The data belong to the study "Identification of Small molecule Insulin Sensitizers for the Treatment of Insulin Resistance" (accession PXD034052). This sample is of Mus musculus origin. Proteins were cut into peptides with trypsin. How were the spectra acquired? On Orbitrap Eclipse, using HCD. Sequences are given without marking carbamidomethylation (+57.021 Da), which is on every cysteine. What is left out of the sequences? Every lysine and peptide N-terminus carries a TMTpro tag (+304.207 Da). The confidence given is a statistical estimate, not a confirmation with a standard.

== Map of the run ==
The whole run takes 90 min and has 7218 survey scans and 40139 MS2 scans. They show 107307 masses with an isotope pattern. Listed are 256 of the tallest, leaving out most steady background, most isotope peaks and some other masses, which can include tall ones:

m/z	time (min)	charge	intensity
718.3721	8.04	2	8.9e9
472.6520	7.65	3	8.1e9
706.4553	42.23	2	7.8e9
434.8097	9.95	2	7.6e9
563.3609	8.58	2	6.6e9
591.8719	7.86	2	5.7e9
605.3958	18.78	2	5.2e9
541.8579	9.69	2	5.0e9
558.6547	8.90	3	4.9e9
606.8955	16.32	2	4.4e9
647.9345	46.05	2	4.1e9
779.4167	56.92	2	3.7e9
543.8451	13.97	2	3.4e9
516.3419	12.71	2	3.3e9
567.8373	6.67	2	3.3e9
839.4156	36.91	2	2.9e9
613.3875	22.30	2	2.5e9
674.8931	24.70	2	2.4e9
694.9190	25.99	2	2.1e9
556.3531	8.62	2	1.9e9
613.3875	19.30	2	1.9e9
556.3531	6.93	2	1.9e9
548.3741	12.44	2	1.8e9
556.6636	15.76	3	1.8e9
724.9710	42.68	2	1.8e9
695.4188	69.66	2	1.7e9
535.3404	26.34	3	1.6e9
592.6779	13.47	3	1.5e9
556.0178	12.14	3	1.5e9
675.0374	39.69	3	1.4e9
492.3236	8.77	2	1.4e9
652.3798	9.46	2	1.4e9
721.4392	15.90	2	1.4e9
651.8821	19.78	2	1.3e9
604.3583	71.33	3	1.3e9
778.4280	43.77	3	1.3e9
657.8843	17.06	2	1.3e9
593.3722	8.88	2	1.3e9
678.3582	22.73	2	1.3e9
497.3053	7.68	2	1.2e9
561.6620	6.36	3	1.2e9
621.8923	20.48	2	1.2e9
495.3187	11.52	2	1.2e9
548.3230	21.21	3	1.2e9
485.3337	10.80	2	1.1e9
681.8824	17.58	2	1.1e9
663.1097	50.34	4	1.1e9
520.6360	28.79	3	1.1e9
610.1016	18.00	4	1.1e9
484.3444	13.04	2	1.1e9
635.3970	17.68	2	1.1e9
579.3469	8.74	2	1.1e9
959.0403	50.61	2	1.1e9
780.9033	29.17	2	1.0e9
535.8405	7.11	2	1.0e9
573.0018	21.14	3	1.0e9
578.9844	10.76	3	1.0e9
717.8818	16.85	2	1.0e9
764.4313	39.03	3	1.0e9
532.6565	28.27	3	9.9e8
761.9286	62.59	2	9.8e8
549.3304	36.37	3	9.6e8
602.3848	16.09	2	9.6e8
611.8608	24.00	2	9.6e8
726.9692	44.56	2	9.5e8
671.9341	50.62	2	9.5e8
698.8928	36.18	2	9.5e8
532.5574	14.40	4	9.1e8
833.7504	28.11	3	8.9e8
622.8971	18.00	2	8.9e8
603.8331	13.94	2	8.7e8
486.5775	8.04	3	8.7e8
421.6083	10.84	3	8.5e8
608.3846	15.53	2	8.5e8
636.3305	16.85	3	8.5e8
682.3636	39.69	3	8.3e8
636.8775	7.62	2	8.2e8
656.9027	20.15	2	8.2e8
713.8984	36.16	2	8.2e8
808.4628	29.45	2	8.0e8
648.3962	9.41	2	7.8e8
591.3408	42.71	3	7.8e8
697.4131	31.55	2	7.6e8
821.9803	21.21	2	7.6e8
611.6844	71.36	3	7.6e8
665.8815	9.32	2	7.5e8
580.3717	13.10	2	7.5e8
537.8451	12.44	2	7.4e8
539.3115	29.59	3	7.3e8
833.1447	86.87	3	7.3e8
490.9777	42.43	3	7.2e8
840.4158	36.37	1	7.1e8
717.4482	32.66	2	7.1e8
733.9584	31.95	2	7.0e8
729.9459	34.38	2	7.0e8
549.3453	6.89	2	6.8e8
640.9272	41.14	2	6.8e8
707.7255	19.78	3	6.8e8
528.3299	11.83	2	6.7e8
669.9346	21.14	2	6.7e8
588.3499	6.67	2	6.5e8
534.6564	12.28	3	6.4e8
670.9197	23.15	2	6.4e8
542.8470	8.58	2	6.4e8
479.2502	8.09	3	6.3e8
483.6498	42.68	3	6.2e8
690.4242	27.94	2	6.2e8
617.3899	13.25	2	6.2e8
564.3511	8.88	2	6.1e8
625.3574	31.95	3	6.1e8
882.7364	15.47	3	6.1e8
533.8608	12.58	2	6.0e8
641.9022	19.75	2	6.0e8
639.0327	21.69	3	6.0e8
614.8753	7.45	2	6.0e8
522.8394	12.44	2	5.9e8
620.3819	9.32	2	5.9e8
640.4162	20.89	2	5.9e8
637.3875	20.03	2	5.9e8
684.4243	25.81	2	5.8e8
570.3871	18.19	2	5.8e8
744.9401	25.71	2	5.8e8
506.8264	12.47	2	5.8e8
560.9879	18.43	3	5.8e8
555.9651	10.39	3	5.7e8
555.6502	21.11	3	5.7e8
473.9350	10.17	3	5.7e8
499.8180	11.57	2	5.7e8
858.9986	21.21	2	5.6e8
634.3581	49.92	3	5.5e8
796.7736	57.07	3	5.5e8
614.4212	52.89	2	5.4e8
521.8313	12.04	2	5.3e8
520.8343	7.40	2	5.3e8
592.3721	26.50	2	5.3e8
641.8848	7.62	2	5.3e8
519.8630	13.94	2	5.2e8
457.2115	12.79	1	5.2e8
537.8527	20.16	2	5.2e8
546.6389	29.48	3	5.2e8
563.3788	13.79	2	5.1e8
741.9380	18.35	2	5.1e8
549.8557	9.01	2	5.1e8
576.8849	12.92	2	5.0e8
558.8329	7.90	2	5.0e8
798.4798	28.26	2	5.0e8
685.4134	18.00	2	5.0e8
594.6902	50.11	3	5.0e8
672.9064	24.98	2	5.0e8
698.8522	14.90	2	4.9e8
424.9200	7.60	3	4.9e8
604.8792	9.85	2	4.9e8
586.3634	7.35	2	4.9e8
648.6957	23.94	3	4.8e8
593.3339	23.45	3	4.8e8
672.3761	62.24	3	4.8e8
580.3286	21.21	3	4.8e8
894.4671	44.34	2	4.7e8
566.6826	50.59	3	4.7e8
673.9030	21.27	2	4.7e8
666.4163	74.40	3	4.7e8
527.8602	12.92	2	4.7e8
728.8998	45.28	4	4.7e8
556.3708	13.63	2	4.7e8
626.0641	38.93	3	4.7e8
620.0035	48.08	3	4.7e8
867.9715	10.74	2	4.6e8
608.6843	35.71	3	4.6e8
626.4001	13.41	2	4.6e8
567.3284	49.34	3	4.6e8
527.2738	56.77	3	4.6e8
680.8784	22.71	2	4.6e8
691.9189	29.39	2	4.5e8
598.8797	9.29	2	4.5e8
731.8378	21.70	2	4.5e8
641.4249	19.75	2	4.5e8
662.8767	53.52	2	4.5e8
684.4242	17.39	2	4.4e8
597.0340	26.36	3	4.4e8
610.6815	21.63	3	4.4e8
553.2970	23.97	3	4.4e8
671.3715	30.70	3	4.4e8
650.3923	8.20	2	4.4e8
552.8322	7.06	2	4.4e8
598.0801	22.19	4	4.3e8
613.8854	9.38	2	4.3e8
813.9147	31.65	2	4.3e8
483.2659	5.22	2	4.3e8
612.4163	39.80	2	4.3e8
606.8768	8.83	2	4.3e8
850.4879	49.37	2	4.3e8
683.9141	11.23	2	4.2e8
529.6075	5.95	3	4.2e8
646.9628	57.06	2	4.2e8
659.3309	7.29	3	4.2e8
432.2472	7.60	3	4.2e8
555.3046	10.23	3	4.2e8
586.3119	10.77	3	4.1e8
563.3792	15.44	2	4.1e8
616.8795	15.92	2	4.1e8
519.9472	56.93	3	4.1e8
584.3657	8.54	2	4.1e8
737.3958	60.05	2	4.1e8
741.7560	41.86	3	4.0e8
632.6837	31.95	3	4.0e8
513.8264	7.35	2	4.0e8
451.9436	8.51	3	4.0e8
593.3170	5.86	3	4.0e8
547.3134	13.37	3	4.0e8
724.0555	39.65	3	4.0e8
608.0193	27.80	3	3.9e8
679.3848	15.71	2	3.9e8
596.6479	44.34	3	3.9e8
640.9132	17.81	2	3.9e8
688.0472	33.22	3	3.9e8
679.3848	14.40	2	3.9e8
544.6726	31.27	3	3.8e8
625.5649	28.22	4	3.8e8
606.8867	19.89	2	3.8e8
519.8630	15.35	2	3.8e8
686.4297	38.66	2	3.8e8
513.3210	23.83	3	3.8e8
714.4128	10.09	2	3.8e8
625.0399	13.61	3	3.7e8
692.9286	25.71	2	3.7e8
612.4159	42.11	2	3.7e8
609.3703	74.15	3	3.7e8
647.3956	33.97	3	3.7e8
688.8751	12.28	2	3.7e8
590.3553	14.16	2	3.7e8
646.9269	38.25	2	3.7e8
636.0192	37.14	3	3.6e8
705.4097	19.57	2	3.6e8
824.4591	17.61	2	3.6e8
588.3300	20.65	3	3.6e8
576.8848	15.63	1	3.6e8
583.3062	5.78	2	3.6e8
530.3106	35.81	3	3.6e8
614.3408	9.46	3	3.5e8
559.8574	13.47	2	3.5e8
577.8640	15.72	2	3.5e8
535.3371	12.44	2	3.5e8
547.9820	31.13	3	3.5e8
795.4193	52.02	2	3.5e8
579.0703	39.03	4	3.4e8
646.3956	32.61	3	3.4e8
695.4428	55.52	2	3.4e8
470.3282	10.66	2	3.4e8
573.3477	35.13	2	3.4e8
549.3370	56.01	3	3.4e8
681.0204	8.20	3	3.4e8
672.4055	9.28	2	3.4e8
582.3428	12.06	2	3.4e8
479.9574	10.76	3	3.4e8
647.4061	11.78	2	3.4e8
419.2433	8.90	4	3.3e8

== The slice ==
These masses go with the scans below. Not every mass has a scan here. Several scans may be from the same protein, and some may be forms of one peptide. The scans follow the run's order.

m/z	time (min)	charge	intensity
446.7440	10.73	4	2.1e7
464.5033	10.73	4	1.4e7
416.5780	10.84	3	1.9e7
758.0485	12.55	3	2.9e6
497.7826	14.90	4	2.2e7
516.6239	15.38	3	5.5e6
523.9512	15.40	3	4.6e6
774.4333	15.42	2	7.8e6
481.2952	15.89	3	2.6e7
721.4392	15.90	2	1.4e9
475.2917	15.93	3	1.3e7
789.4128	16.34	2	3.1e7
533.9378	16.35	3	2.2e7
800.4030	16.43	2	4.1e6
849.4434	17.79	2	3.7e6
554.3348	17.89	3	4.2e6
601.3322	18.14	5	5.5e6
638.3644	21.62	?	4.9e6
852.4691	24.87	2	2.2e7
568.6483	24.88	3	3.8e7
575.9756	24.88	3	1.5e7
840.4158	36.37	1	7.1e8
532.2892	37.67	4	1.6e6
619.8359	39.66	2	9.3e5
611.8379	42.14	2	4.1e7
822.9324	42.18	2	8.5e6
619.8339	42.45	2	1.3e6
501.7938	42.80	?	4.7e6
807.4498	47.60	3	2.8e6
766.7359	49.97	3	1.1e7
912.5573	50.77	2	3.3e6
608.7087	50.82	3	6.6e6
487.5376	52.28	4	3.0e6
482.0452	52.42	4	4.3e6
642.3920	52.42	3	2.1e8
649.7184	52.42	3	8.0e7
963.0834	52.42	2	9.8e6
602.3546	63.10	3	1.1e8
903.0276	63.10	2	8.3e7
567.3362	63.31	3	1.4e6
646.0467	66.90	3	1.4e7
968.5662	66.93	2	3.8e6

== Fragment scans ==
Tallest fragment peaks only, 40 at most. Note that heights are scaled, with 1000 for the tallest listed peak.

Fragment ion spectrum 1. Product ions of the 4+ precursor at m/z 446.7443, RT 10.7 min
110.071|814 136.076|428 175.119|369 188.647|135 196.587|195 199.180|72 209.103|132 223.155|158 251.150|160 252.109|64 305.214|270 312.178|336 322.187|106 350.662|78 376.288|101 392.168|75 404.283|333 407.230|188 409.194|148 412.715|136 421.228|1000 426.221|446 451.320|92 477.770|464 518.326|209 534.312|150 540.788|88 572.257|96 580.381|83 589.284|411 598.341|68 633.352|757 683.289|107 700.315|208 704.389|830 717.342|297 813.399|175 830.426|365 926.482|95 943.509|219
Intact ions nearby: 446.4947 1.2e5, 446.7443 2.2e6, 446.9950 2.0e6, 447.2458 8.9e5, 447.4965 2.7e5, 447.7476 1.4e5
Labelled peaks:
ion	m/z
y_1	175.119
y_2	312.178
y_3	426.221
y_4	589.284
y_5	717.342
y_6	830.426
y_7	943.509
y_8++	540.788
b_1	404.283
b_2	518.326
b_3	633.352
b_4	704.389
b_5++	421.228
b_6++	477.770
b_7++	534.312
b_8++	598.341
y_3-NH3	409.194
y_4-NH3	572.257
y_5-NH3	700.315
y_5-NH3++	350.662
y_6-NH3	813.399
y_7-NH3	926.482
b_5-NH3++	412.715
a_1	376.288
internal AH	209.103
internal HL-CO	223.155
internal HL	251.150
internal NH	252.109
internal AHL	322.187
immonium H	110.071
immonium Y	136.076
tag ion	305.214
ID: VNDAHLLQYNHR 99%

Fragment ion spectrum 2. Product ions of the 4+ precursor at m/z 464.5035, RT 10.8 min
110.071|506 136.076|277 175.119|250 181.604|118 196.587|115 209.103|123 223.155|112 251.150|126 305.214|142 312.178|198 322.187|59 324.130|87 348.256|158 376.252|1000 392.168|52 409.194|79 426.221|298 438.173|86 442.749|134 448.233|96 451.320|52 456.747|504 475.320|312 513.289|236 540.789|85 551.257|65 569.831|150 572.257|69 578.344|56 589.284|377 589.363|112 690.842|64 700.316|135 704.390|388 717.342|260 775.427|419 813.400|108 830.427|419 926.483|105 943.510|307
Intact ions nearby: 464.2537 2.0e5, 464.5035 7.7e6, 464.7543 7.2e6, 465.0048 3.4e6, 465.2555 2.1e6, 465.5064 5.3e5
Against scan 1, this peptide measures about 71.04 Da heavier. The two peak together, so the shorter may have broken off the longer in the ion source. The peaks in common include scan 1's y_1, y_2, y_3, y_4, y_5, y_6, y_7 and y_8++. Moved by the same mass, divided by the ion's charge: scan 1's b_1 to 475.320 (b_2 here), b_2 to 589.363 (b_3 here), b_3 to 704.390 (b_4 here), b_4 to 775.427 (b_5 here), b_5++ to 456.747 (b_6++ here).
Labelled peaks:
ion	m/z
y_1	175.119
y_2	312.178
y_3	426.221
y_4	589.284
y_5	717.342
y_6	830.427
y_7	943.510
y_8++	540.789
y_11++	690.842
b_1	376.252
b_2	475.320
b_3	589.363
b_4	704.390
b_5	775.427
b_6++	456.747
b_7++	513.289
b_8++	569.831
y_3-NH3	409.194
y_4-NH3	572.257
y_5-NH3	700.316
y_6-NH3	813.400
y_7-NH3	926.483
b_6-NH3++	448.233
a_1	348.256
internal AH	209.103
internal HL-CO	223.155
internal HL	251.150
internal AHL	322.187
internal DAH	324.130
internal NDAH	438.173
immonium H	110.071
immonium Y	136.076
tag ion	305.214
ID: AVNDAHLLQYNHR 99%

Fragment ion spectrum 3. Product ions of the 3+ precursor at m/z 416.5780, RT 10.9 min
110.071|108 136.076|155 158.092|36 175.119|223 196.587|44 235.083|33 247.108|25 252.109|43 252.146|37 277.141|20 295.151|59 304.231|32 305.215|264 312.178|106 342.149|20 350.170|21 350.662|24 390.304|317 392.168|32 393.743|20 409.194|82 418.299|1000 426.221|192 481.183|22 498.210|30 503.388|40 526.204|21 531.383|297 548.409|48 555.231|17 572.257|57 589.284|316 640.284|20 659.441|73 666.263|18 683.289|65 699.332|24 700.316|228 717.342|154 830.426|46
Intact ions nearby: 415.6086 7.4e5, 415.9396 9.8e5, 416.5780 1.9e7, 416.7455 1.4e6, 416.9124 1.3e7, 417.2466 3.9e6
Compared with scan 1, the neutral mass is about 536.24 Da lighter. Shared peaks include scan 1's y_1, y_2, y_3, y_4, y_5 and y_6.
Labelled peaks:
ion	m/z
y_1	175.119
y_2	312.178
y_3	426.221
y_4	589.284
y_5	717.342
y_6	830.426
b_1	418.299
b_2	531.383
b_3	659.441
y_1-NH3	158.092
y_3-NH3	409.194
y_4-NH3	572.257
y_5-NH3	700.316
y_5-NH3++	350.662
a_1	390.304
a_2	503.388
internal NH	252.109
immonium H	110.071
immonium Y	136.076
tag ion	305.215
ID: LLQYNHR 99%

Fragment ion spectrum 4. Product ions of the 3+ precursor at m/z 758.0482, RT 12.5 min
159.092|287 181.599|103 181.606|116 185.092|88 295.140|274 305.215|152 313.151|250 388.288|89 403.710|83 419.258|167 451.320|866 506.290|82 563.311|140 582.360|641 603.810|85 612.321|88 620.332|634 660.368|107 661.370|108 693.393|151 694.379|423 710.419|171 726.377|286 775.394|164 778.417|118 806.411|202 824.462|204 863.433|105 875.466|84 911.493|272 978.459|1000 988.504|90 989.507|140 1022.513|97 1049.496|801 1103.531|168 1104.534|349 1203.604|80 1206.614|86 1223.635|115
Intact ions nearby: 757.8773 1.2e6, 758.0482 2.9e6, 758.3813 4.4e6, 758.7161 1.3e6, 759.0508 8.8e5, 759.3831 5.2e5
Labelled peaks:
ion	m/z
y_1	451.320
y_2	582.360
y_3	710.419
y_4	824.462
y_5	911.493
y_8	1223.635
y_8++	612.321
b_1	419.258
b_2	506.290
b_3	563.311
b_4	620.332
b_5	806.411
b_6	863.433
b_7	978.459
b_8	1049.496
y_3-NH3	693.393
y_8-NH3	1206.614
y_8-NH3++	603.810
a_5	778.417
internal PS	185.092
internal PSQ-H2O	295.140
internal PSQ	313.151
immonium W	159.092
tag ion	305.215
ID: NSGGWGDAPSQSNQMK 99%

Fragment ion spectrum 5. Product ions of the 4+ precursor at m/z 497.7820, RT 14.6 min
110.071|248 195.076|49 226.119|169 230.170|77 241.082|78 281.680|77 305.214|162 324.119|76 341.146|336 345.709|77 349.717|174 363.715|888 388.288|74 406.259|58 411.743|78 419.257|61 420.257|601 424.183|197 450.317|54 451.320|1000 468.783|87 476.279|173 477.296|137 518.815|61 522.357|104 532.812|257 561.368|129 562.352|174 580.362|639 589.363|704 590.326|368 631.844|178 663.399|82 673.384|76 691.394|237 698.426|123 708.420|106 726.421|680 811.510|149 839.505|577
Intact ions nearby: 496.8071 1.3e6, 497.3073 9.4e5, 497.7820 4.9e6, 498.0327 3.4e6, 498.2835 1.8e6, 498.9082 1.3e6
Labelled peaks:
ion	m/z
y_1	451.320
y_2	580.362
y_3	708.420
y_8++	631.844
b_1	419.257
b_2	476.279
b_3	589.363
b_4	726.421
b_4++	363.715
b_5	839.505
b_5++	420.257
b_6++	468.783
b_7++	532.812
b_8++	590.326
y_2-H2O	562.352
y_2-H2O++	281.680
y_3-NH3	691.394
y_3-H2O++	345.709
b_5-NH3++	411.743
a_3	561.368
a_4	698.426
a_5	811.510
internal PQ	226.119
internal PQD	341.146
immonium H	110.071
tag ion	305.214
ID: NGLHLPQDTQEK 99%

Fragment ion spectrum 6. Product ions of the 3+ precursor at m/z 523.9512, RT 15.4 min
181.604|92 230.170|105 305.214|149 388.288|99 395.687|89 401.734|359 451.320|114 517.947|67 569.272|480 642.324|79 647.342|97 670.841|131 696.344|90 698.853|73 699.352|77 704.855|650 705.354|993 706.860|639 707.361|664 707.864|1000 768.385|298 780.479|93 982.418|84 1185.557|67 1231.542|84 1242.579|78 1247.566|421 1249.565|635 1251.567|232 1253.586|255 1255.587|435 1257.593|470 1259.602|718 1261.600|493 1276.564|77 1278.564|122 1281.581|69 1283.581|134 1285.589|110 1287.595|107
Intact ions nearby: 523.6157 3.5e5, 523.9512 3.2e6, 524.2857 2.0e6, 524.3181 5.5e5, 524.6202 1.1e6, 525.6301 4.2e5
Labelled peaks:
ion	m/z
precursor-H2O+++	517.947
tag ion	305.214
ID: AGHYHRGGPSAR 20% or GFGSDVTEK with a sodium ion in place of a proton (+21.982 Da) (unlocalised) 15%
The fragments do not clearly separate these candidates.

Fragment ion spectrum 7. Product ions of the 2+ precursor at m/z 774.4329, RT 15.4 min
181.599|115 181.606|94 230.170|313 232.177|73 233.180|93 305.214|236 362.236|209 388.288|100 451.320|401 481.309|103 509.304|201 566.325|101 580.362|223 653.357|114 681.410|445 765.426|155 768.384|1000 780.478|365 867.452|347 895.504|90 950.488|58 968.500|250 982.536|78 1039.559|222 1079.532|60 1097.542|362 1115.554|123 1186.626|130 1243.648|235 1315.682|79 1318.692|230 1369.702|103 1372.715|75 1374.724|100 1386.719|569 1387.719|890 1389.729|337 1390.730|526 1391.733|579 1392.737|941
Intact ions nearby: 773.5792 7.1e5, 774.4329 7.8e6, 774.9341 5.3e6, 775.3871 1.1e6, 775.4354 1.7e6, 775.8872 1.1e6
Labelled peaks:
ion	m/z
y_1	451.320
y_2	580.362
y_3	681.410
y_4	780.478
y_5	895.504
y_6	982.536
y_7	1039.559
y_8	1186.626
b_1	362.236
b_2	509.304
b_3	566.325
b_4	653.357
b_5	768.384
b_6	867.452
b_7	968.500
b_8	1097.542
b_7-H2O	950.488
b_8-H2O	1079.532
a_2	481.309
precursor-H2O++	765.426
tag ion	305.214
ID: GFGSDVTEK 99%

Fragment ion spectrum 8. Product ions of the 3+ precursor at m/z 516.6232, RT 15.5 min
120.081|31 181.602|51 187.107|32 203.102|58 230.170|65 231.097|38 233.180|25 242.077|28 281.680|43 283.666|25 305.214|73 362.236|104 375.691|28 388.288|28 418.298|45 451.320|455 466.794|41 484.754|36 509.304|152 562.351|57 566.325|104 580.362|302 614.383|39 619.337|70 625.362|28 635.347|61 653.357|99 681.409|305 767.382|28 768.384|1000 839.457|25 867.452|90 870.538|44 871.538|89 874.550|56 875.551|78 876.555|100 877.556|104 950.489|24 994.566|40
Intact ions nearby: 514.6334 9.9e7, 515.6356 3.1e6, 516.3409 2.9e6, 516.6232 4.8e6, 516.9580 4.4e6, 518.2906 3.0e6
Same neutral mass as scan 7, in a different charge state and at about the same time. Shared peaks include that scan's b_2, b_3, b_4, b_5, b_6, y_1, y_2 and y_3.
Labelled peaks:
ion	m/z
y_1	451.320
y_2	580.362
y_3	681.409
b_1	362.236
b_2	509.304
b_3	566.325
b_4	653.357
b_5	768.384
b_6	867.452
y_2-H2O	562.351
y_2-H2O++	281.680
b_4-H2O	635.347
b_7-H2O	950.489
a_4	625.362
a_6	839.457
internal TE-CO	203.102
internal TE	231.097
immonium F	120.081
tag ion	305.214
ID: GFGSDVTEK 99%

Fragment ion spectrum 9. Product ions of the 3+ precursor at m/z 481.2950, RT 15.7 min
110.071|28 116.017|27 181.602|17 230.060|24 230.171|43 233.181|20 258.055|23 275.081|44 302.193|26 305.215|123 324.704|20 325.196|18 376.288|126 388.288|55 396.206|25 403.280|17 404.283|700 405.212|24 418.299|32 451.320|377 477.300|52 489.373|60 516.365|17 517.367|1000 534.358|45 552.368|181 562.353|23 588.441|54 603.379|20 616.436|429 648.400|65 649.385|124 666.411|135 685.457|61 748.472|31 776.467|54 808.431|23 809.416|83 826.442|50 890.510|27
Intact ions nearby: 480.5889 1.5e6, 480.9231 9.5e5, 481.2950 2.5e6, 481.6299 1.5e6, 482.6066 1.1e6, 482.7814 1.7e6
Labelled peaks:
ion	m/z
y_1	451.320
y_2	552.368
y_3	666.411
y_4	826.442
b_1	404.283
b_2	517.367
b_3	616.436
b_4	776.467
b_5	890.510
y_2-H2O	534.358
y_3-H2O	648.400
y_3-NH3	649.385
y_3-H2O++	324.704
y_3-NH3++	325.196
y_4-H2O	808.431
y_4-NH3	809.416
y_4-NH3++	405.212
a_1	376.288
a_2	489.373
a_3	588.441
a_4	748.472
internal CN	275.081
tag ion	305.215
ID: VIVCNTK 99%

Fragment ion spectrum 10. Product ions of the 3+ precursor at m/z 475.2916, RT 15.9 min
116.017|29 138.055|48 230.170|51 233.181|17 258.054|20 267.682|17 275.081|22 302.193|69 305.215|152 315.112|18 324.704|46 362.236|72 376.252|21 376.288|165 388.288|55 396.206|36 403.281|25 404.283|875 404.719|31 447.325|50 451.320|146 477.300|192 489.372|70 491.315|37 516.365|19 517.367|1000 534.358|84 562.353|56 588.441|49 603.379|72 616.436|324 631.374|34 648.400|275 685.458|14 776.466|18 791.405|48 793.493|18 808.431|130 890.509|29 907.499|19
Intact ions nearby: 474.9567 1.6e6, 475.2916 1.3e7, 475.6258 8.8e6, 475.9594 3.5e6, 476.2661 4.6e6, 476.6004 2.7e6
Against scan 9, this peptide measures about 18.01 Da lighter. Recurring here: scan 9's b_1, b_2, b_3, b_4, b_5 and y_1. Shifted by that mass: scan 9's y_2 to 534.358, y_3 to 648.400, y_4 to 808.431.
Labelled peaks:
ion	m/z
y_1	451.320
y_2	534.358
y_2++	267.682
y_3	648.400
y_3++	324.704
y_4	808.431
y_4++	404.719
y_5	907.499
b_1	404.283
b_2	517.367
b_3	616.436
b_4	776.466
b_5	890.509
y_3-NH3	631.374
y_4-NH3	791.405
y_4-NH3++	396.206
a_1	376.288
a_2	489.372
a_3	588.441
internal CN	275.081
tag ion	305.215
ID: VIVCNT[Dehydrated]K 90%

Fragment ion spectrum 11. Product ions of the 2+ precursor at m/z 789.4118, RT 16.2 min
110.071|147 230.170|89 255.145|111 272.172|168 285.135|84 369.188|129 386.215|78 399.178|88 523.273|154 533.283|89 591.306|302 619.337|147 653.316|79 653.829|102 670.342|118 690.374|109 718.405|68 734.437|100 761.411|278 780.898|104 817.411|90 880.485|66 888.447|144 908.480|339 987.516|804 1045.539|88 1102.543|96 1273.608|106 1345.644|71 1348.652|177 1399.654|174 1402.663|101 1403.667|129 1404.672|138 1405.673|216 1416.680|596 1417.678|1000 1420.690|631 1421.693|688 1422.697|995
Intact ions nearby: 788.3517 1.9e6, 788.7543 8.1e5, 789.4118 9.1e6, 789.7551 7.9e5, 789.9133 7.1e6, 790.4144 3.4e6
Labelled peaks:
ion	m/z
y_2	272.172
y_3	386.215
y_4	533.283
y_5	670.342
y_6	817.411
y_7	888.447
y_8	987.516
y_9	1102.543
b_3	591.306
b_4	690.374
b_5	761.411
b_6	908.480
b_7	1045.539
b_7++	523.273
b_9++	653.829
y_2-NH3	255.145
y_3-NH3	369.188
y_5-NH3	653.316
a_6	880.485
precursor-NH3++	780.898
internal HFN	399.178
immonium H	110.071
ID: GNDVAFHFNPR 99%

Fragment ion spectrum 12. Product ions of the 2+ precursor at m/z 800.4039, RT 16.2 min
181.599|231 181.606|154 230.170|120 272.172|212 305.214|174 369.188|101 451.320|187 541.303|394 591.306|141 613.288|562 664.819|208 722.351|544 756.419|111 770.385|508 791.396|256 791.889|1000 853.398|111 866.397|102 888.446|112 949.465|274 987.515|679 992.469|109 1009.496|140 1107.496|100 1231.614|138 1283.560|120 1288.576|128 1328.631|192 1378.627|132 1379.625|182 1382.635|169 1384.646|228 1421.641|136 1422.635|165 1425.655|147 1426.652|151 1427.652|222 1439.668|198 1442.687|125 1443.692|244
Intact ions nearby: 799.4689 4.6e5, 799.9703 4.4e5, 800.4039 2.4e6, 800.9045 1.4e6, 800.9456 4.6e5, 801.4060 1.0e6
Labelled peaks:
ion	m/z
y_2	272.172
y_7	888.446
y_8	987.515
b_3	613.288
b_9	1328.631
b_9++	664.819
y_3-NH3	369.188
y_9-NH3	1107.496
precursor-H2O++	791.396
precursor-NH3++	791.889
tag ion	305.214
ID: GNDVAFHFNPR, carrying a sodium ion in place of a proton (+21.982 Da) at an undetermined site 25%

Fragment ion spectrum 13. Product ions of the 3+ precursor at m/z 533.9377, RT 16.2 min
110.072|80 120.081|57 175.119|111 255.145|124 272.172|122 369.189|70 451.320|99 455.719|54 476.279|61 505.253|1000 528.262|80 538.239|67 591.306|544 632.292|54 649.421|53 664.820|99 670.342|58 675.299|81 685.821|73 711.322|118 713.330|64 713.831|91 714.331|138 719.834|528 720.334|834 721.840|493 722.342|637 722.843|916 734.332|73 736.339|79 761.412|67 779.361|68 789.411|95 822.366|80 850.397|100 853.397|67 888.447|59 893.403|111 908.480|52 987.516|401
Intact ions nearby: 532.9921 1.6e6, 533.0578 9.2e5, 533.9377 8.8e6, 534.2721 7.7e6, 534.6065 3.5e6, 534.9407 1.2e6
Labelled peaks: no assignments
ID: not identified

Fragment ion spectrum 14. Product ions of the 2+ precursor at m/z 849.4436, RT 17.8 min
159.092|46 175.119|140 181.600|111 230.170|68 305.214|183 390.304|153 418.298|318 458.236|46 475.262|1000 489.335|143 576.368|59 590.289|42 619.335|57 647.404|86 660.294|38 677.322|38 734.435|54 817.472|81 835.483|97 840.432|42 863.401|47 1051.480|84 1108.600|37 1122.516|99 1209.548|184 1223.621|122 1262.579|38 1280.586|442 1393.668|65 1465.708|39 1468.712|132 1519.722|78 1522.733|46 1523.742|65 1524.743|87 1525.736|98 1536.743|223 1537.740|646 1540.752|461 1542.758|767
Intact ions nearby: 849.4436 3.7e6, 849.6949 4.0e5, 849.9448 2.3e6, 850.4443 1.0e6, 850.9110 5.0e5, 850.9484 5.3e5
Labelled peaks:
ion	m/z
y_1	175.119
y_5	475.262
y_6	590.289
y_7	677.322
y_8	863.401
y_10	1051.480
y_11	1122.516
y_12	1209.548
y_13	1280.586
b_1	418.298
b_2	489.335
b_3	576.368
b_4	647.404
b_5	734.435
b_6	835.483
b_8	1108.600
b_9	1223.621
y_5-NH3	458.236
y_7-NH3	660.294
y_13-H2O	1262.579
b_6-H2O	817.472
a_1	390.304
precursor-H2O++	840.432
immonium W	159.092
tag ion	305.214
ID: IASASTWSDGGSVR 99%

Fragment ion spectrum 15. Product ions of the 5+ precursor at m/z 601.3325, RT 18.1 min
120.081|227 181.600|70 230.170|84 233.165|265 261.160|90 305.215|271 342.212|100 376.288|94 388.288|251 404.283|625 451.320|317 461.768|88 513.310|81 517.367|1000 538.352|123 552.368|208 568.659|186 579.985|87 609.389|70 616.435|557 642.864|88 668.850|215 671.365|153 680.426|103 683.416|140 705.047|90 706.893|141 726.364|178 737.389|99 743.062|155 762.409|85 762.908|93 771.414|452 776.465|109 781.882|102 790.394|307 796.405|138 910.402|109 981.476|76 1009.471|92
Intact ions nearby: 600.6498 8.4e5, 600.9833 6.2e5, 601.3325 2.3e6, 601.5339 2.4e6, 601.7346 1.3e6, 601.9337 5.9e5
Relative to scan 9, the neutral mass is about 1560.76 Da heavier. The peaks in common include that scan's b_1, b_2, b_3 and b_4.
Labelled peaks:
ion	m/z
y_5++	461.768
y_8++	668.850
y_9++	726.364
y_10++	790.394
y_11+++	671.365
y_12+++	705.047
y_13+++	743.062
y_14+++	796.405
b_1	404.283
b_2	517.367
b_3	616.435
b_4	776.465
y_10-NH3++	781.882
a_1	376.288
tag ion	305.215
ID: VIVCNTKQDNNWGKEER 99%

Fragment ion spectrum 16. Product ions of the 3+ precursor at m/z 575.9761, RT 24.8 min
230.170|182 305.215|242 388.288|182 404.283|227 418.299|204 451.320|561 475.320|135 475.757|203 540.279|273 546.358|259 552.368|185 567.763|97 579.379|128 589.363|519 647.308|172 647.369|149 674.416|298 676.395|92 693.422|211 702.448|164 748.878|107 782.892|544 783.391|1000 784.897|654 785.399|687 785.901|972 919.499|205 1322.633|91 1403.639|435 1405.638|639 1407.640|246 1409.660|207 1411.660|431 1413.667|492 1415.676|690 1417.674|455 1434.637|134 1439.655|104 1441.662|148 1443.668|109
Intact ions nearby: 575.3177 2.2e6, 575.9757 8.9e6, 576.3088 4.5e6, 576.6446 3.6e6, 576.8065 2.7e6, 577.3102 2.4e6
Labelled peaks: no assignments
ID: unassigned

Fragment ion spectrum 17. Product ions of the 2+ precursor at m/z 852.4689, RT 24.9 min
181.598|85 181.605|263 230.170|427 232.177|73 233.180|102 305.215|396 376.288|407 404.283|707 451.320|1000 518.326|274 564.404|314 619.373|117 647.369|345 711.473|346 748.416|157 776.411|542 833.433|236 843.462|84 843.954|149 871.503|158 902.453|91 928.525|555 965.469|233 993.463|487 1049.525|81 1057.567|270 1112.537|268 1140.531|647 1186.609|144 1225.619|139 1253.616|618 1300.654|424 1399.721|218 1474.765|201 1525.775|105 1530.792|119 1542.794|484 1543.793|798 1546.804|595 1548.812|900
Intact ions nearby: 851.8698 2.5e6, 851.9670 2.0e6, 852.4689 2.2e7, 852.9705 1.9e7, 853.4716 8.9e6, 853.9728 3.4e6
Labelled peaks:
ion	m/z
y_1	451.320
y_2	564.404
y_3	711.473
y_4	871.503
y_5	928.525
y_6	1057.567
y_7	1186.609
y_8	1300.654
b_1	404.283
b_2	518.326
b_3	647.369
b_4	776.411
b_5	833.433
b_6	993.463
b_7	1140.531
b_8	1253.616
a_1	376.288
a_3	619.373
a_4	748.416
a_6	965.469
a_7	1112.537
a_8	1225.619
precursor-H2O++	843.462
precursor-NH3++	843.954
tag ion	305.215
ID: VNEEGCFIK 99%

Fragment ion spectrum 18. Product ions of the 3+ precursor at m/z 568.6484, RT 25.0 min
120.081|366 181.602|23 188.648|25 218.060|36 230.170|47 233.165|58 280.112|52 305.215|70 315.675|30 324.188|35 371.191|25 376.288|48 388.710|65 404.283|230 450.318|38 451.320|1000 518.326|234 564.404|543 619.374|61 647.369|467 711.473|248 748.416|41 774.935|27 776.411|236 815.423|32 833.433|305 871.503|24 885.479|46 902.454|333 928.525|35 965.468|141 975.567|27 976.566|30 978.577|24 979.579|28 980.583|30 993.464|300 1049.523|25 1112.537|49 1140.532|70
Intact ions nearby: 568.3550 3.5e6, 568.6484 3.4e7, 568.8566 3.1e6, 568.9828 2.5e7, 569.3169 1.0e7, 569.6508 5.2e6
Same neutral mass as scan 17, in a different charge state and at about the same time. The peaks in common include that scan's b_5, b_6, b_7, y_1, y_2, y_3, y_4 and y_5.
Labelled peaks:
ion	m/z
y_1	451.320
y_2	564.404
y_3	711.473
y_4	871.503
y_5	928.525
b_1	404.283
b_2	518.326
b_3	647.369
b_4	776.411
b_5	833.433
b_6	993.464
b_7	1140.532
b_5-H2O	815.423
a_1	376.288
a_3	619.374
a_4	748.416
a_6	965.468
a_7	1112.537
internal GC	218.060
immonium F	120.081
tag ion	305.215
ID: VNEEGCFIK 99%

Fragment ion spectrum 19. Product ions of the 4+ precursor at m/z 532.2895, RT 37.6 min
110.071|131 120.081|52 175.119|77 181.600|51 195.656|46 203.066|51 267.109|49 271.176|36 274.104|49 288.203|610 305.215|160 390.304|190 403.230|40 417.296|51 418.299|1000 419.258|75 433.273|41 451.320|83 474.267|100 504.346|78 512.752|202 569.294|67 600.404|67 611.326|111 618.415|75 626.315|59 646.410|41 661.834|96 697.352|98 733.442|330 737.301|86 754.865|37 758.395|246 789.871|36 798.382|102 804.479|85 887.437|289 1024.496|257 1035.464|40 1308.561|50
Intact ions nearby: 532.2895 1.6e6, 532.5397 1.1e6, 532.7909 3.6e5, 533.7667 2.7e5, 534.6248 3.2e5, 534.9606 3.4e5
Labelled peaks:
ion	m/z
y_1	175.119
y_2	288.203
y_3	403.230
y_4	474.267
y_5	611.326
y_6	758.395
y_7	887.437
y_8	1024.496
y_8++	512.752
y_9++	569.294
y_10++	626.315
y_11++	661.834
y_12++	697.352
y_13++	754.865
y_14++	798.382
b_1	418.299
b_3	618.415
b_4	733.442
b_5	804.479
y_2-NH3	271.176
y_14-NH3++	789.871
b_3-H2O	600.404
a_1	390.304
internal SD	203.066
internal HE	267.109
internal SDA	274.104
immonium H	110.071
immonium F	120.081
tag ion	305.215
ID: IISDAANLHEFHADLR 99%

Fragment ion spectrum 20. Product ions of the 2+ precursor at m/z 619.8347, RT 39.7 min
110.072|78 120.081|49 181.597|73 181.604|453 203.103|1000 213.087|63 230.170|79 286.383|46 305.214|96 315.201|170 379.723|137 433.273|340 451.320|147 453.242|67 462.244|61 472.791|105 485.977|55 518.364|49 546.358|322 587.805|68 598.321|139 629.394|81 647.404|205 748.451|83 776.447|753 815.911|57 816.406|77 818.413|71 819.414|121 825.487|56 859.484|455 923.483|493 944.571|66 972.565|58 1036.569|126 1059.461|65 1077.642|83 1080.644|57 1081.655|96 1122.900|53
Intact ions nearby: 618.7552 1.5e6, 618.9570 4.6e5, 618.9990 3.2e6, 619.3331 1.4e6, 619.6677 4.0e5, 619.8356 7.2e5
Labelled peaks:
ion	m/z
y_2	203.103
b_1	433.273
b_2	546.358
b_3	647.404
b_4	776.447
b_5	923.483
b_6	1036.569
b_3-H2O	629.394
b_5-CH4SO	859.484
b_6-CH4SO	972.565
a_2	518.364
a_4	748.451
tag ion	305.214
ID: QLTEM[Oxidation]LPS 99%

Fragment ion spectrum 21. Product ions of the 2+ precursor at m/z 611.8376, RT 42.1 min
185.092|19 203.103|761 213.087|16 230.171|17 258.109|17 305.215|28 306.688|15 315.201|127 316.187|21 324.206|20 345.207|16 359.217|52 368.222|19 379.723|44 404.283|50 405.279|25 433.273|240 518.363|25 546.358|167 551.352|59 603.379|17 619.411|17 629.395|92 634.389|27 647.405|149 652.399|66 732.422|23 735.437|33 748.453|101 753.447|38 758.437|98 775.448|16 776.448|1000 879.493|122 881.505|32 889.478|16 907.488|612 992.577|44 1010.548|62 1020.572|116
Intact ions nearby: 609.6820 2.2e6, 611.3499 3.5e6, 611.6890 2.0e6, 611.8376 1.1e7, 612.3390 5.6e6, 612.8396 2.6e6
Compared with scan 20, the neutral mass is about 15.99 Da lighter. Recurring here: scan 20's b_1, b_2, b_3, b_4 and y_2. Shifted by that mass: scan 20's b_5 to 907.488, b_6 to 1020.572.
Labelled peaks:
ion	m/z
y_2	203.103
y_3	316.187
b_1	433.273
b_2	546.358
b_3	647.405
b_4	776.448
b_5	907.488
b_6	1020.572
y_2-H2O	185.092
b_3-H2O	629.395
b_4-H2O	758.437
b_5-H2O	889.478
a_1	405.279
a_2	518.363
a_3	619.411
a_4	748.453
a_5	879.493
a_6	992.577
tag ion	305.215
ID: QLTEMLPS 99%

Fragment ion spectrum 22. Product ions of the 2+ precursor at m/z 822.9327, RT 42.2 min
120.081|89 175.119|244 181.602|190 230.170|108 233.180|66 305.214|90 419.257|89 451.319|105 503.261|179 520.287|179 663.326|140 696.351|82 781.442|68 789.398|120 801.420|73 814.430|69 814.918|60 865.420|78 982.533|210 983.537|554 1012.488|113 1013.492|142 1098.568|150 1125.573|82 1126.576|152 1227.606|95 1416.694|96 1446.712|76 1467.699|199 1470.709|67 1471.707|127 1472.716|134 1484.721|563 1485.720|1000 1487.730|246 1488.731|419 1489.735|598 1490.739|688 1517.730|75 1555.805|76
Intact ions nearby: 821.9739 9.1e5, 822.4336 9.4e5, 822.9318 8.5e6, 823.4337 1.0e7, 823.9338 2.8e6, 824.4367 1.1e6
Labelled peaks:
ion	m/z
y_1	175.119
y_4	520.287
y_8	982.533
b_1	419.257
b_3	663.326
b_5	865.420
b_6	1012.488
b_7	1125.573
y_4-NH3	503.261
immonium F	120.081
tag ion	305.214
b_6 isotope	1013.492
ID: NEDTTFLPFTR 99%

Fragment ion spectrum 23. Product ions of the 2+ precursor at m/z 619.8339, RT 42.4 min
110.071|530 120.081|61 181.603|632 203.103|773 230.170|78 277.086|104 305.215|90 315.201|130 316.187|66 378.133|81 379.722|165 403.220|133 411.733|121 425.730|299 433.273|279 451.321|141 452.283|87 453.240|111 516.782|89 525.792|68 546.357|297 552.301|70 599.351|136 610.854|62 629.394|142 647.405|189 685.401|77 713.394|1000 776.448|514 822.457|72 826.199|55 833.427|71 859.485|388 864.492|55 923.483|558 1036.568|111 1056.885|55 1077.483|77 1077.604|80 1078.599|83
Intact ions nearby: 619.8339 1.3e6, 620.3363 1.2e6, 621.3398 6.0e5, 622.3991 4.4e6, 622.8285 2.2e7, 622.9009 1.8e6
Same precursor as scan 20, but 3 min later. Shared peaks include scan 20's b_1, b_2, b_3, b_4, b_5, b_6 and y_2.
Labelled peaks:
ion	m/z
y_2	203.103
y_3	316.187
b_1	433.273
b_2	546.357
b_3	647.405
b_4	776.448
b_5	923.483
b_6	1036.568
b_3-H2O	629.394
b_5-CH4SO	859.485
internal TEM[Oxidation]	378.133
tag ion	305.215
ID: QLTEM[Oxidation]LPS 99%

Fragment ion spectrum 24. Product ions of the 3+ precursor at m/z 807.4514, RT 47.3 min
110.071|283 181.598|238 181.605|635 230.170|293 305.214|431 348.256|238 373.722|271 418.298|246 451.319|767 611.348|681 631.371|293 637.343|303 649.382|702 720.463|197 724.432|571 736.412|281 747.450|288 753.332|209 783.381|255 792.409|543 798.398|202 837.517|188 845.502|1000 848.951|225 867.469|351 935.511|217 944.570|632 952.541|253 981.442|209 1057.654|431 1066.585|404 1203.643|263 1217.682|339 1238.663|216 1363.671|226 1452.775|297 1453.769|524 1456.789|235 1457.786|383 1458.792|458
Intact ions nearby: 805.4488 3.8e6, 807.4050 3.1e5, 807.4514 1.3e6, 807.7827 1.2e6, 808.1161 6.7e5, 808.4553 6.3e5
Labelled peaks:
ion	m/z
y_1	451.319
y_2	611.348
y_3	724.432
y_4	837.517
y_5	952.541
y_6	1066.585
y_7	1203.643
y_8	1363.671
b_4	649.382
b_6	845.502
b_7	944.570
b_8	1057.654
b_9	1217.682
b_12++	792.409
b_13++	848.951
y_5-NH3	935.511
b_4-H2O	631.371
immonium H	110.071
tag ion	305.214
ID: SLGSPVVLCHNDLLCK 98%

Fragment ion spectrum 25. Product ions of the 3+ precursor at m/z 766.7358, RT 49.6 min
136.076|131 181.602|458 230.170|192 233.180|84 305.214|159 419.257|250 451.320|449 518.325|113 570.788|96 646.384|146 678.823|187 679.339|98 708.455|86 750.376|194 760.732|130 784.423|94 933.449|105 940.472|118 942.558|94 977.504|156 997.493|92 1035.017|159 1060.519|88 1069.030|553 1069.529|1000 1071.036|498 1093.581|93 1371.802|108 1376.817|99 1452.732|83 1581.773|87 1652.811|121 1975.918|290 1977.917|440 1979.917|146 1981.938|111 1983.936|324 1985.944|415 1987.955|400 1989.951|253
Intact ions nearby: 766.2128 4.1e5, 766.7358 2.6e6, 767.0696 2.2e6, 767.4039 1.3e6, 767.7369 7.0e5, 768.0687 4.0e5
Labelled peaks:
ion	m/z
y_1	451.320
y_4	708.455
y_6	942.558
y_7	1093.581
y_10	1452.732
y_11	1581.773
y_12	1652.811
y_14++	940.472
b_1	419.257
b_2	518.325
b_3	646.384
precursor-H2O+++	760.732
tag ion	305.214
ID: NVQAEEMVEFSSGLK and a sodium ion in place of a proton (+21.982 Da), position not fixed by the fragments 90%

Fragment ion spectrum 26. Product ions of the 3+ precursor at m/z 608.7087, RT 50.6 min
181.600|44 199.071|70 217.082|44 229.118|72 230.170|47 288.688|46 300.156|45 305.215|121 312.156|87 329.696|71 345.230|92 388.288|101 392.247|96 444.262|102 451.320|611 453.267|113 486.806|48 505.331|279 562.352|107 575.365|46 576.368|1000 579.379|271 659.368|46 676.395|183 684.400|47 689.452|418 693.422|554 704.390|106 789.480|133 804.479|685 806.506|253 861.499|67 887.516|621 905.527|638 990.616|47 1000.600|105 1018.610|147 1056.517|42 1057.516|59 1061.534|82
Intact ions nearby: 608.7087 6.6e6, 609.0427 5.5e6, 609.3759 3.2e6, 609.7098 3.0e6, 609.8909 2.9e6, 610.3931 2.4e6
Labelled peaks:
ion	m/z
y_1	451.320
y_2	579.379
y_3	693.422
y_4	806.506
b_1	392.247
b_2	505.331
b_3	576.368
b_4	689.452
b_5	804.479
b_6	905.527
b_7	1018.610
y_2-NH3	562.352
y_3-NH3	676.395
y_4-NH3	789.480
b_6-H2O	887.516
b_7-H2O	1000.600
a_7	990.616
internal DT-H2O	199.071
internal DT	217.082
internal ID	229.118
internal AID	300.156
tag ion	305.215
ID: SIAIDTIINQK 99%

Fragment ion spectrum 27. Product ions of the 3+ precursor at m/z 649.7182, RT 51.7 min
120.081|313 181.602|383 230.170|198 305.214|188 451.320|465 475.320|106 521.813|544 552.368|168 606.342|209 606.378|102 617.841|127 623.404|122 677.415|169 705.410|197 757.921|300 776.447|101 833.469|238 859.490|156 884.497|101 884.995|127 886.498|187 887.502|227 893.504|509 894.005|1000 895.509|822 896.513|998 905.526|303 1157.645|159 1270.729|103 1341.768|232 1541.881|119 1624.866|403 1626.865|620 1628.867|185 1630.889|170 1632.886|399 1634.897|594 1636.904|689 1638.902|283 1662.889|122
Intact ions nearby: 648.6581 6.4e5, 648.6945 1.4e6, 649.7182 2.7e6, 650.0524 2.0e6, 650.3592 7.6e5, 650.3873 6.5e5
Labelled peaks: no assignments
ID: no confident match

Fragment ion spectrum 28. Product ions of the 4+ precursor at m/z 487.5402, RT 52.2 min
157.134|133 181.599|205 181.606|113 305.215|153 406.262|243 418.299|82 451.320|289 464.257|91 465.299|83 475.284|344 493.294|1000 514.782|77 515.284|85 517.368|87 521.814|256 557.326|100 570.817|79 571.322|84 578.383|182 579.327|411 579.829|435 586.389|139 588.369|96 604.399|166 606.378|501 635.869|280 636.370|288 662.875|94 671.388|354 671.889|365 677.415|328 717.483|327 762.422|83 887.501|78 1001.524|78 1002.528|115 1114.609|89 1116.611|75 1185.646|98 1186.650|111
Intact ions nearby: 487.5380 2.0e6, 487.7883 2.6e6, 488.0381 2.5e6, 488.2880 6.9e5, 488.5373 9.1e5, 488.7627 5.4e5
Labelled peaks:
ion	m/z
y_1	451.320
y_7++	579.327
y_8++	635.869
y_9++	671.388
b_1	406.262
b_2	493.294
b_3	606.378
b_4	677.415
y_7-NH3++	570.817
y_9-NH3++	662.875
b_2-H2O	475.284
b_3-H2O	588.369
a_2	465.299
a_3	578.383
tag ion	305.215
y_7-NH3++ isotope	571.322
y_7++ isotope	579.829
y_8++ isotope	636.370
y_9++ isotope	671.889
ID: TSIAIDTIINQK and a sodium ion in place of a proton (+21.982 Da), position not fixed by the fragments 90%

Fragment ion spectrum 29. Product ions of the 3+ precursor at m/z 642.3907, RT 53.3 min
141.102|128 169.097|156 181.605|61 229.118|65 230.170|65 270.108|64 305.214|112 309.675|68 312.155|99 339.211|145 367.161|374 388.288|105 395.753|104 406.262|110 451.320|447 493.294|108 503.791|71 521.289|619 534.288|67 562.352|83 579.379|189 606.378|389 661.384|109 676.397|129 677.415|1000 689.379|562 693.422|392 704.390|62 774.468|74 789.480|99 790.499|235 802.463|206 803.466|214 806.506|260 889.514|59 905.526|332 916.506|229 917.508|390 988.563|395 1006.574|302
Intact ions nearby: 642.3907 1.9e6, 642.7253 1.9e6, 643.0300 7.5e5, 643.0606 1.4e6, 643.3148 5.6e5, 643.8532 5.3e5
Relative to scan 28, the neutral mass is about 21.98 Da lighter. The peaks in common include scan 28's b_1, b_2, b_3, b_4 and y_1.
Labelled peaks:
ion	m/z
y_1	451.320
y_2	579.379
y_3	693.422
y_4	806.506
b_1	406.262
b_2	493.294
b_3	606.378
b_4	677.415
b_5	790.499
b_6	905.526
b_7	1006.574
y_2-NH3	562.352
y_3-NH3	676.397
y_4-NH3	789.480
b_7-H2O	988.563
internal ID	229.118
tag ion	305.214
ID: TSIAIDTIINQK 99%

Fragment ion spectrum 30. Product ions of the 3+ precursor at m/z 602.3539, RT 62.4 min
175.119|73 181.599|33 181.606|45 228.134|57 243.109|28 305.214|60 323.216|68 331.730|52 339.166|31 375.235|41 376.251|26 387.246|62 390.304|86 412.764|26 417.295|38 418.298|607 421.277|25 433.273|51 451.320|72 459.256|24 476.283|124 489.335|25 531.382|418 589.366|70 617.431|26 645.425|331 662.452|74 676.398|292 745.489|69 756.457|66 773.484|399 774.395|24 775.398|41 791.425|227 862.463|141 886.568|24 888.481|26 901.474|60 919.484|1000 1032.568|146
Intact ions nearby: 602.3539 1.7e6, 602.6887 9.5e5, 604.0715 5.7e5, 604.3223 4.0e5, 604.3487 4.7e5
Labelled peaks:
ion	m/z
y_1	175.119
y_3	375.235
y_4	476.283
y_5	589.366
y_6	676.398
y_7	791.425
y_8	862.463
y_9	919.484
y_10	1032.568
b_1	418.298
b_2	531.382
b_3	645.425
b_4	773.484
b_5	886.568
y_4-NH3	459.256
y_7-NH3	774.395
y_9-H2O	901.474
b_4-NH3	756.457
a_1	390.304
a_3	617.431
a_4	745.489
internal LN	228.134
internal NQ	243.109
tag ion	305.214
ID: ILNQLGADSLTSLR 99%

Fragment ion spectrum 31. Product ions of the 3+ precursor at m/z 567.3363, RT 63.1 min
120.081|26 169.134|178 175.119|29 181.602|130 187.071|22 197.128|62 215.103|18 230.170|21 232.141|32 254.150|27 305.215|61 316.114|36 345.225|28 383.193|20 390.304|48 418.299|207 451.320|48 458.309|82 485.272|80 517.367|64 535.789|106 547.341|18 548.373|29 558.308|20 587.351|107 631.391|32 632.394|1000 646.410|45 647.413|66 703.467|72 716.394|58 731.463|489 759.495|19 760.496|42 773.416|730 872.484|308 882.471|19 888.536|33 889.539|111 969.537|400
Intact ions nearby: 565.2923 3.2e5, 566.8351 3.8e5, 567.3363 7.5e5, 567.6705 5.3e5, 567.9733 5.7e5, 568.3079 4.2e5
Labelled peaks:
ion	m/z
y_1	175.119
y_2	232.141
y_3	345.225
y_4	458.309
y_5	587.351
y_6	716.394
y_7	773.416
y_8	872.484
y_9	969.537
y_9++	485.272
b_1	418.299
b_2	517.367
b_3	632.394
b_4	731.463
a_1	390.304
a_4	703.467
internal VP-CO	169.134
internal GE	187.071
internal VP	197.128
internal VD	215.103
internal PVG	254.150
internal GEE	316.114
internal PVGE	383.193
tag ion	305.215
ID: IVDVPVGEELLGR 99%

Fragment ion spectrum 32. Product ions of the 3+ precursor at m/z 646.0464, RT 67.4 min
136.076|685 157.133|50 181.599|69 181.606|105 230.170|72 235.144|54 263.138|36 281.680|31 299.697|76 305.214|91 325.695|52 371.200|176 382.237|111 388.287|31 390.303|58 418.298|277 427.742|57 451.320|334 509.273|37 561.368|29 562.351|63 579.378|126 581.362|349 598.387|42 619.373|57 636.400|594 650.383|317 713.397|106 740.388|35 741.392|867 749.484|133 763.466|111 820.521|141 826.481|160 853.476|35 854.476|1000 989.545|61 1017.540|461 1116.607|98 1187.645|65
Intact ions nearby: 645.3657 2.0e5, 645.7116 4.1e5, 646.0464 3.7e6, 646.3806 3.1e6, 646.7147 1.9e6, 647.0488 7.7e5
Labelled peaks:
ion	m/z
y_1	451.320
y_2	579.378
y_3	636.400
y_4	749.484
y_5	820.521
b_1	418.298
b_2	581.362
b_3	741.392
b_4	854.476
b_5	1017.540
b_6	1116.607
b_7	1187.645
y_2-H2O	561.368
y_2-NH3	562.351
y_2-NH3++	281.680
y_3-NH3	619.373
a_1	390.303
a_3	713.397
a_4	826.481
a_5	989.545
internal YV-CO	235.144
internal YV	263.138
immonium Y	136.076
tag ion	305.214
ID: LYCIYVAIGQK 99%

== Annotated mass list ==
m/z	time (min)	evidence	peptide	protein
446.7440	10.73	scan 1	VNDAHLLQYNHR	Lgals3
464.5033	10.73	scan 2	AVNDAHLLQYNHR	Lgals3
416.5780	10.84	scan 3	LLQYNHR	Lgals3
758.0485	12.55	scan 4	NSGGWGDAPSQSNQMK	Tnrc6b
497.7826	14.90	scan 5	NGLHLPQDTQEK	Thop1
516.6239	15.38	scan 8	GFGSDVTEK	Etnk1
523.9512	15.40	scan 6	AGHYHRGGPSAR (only a guess)	-
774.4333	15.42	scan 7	GFGSDVTEK	Etnk1
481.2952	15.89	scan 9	VIVCNTK	Lgals3
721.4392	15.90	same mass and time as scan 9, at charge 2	VIVCNTK	Lgals3
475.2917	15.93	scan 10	VIVCNT[Dehydrated]K	Lgals3
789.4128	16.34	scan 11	GNDVAFHFNPR	Lgals3
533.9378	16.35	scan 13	no label	-
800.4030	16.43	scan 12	GNDVAFHFNPR plus a sodium ion in place of a proton (+21.982 Da), site not determined (only a guess)	Lgals3, if the peptide is right
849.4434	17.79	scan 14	IASASTWSDGGSVR	Tnrc6b
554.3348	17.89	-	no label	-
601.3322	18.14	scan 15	VIVCNTKQDNNWGKEER	Lgals3
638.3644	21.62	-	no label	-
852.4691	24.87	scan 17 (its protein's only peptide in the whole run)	VNEEGCFIK	Tspan6 (rests on one peptide)
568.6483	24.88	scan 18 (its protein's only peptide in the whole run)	VNEEGCFIK	Tspan6 (rests on one peptide)
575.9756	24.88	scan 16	no label	-
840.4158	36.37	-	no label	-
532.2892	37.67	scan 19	IISDAANLHEFHADLR	Nisch
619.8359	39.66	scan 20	QLTEM[Oxidation]LPS	Btf3
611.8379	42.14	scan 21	QLTEMLPS	Btf3
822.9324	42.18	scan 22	NEDTTFLPFTR	Thop1
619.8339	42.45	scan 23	QLTEM[Oxidation]LPS	Btf3
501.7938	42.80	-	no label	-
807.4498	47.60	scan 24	SLGSPVVLCHNDLLCK	Etnk1
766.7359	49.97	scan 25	NVQAEEMVEFSSGLK with a sodium ion in place of a proton (+21.982 Da); the site is not settled	Atp5f1a
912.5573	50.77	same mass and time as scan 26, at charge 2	SIAIDTIINQK	Atp5f1a
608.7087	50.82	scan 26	SIAIDTIINQK	Atp5f1a
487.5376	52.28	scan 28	TSIAIDTIINQK plus a sodium ion in place of a proton (+21.982 Da), site not determined	Atp5f1a
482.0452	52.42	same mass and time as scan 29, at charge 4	TSIAIDTIINQK	Atp5f1a
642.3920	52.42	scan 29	TSIAIDTIINQK	Atp5f1a
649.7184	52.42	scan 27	no label	-
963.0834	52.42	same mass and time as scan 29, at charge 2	TSIAIDTIINQK	Atp5f1a
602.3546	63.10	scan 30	ILNQLGADSLTSLR	Btf3
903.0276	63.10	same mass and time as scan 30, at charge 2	ILNQLGADSLTSLR	Btf3
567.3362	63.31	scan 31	IVDVPVGEELLGR	Atp5f1a
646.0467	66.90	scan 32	LYCIYVAIGQK	Atp5f1a
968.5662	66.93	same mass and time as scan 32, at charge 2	LYCIYVAIGQK	Atp5f1a

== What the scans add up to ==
- Scans 1, 2, 3, 9, 10, 11 and 15: 6 peptides of Galectin-3 (Lgals3, P16110). These scans cover residues 166-176, 184-200 and 226-238 of its 264 residues. Scan 12 may belong here too.
- Scans 4 and 14: 2 peptides of Trinucleotide repeat-containing gene 6B protein (Tnrc6b, Q8BKI2). These scans cover residues 699-714 and 1609-1622 of its 1810 residues.
- Scans 5 and 22: 2 peptides of Thimet oligopeptidase (Thop1, Q8C1A5). These scans cover residues 152-163 and 183-193 of its 687 residues.
- Scans 7, 8 and 24: 2 peptides of Ethanolamine kinase 1 (Etnk1, Q9D4V0). These scans cover residues 210-225 and 293-301 of its 363 residues.
- Scans 20, 21, 23 and 30: 2 peptides of Transcription factor BTF3 (Btf3, Q64152). These scans cover residues 140-161 of its 204 residues.
- Scans 25, 26, 28, 29, 31 and 32: 5 peptides of ATP synthase F(1) complex subunit alpha, mitochondrial (Atp5f1a, Q03265). These scans cover residues 89-103, 137-149, 219-230 and 242-252 of its 553 residues.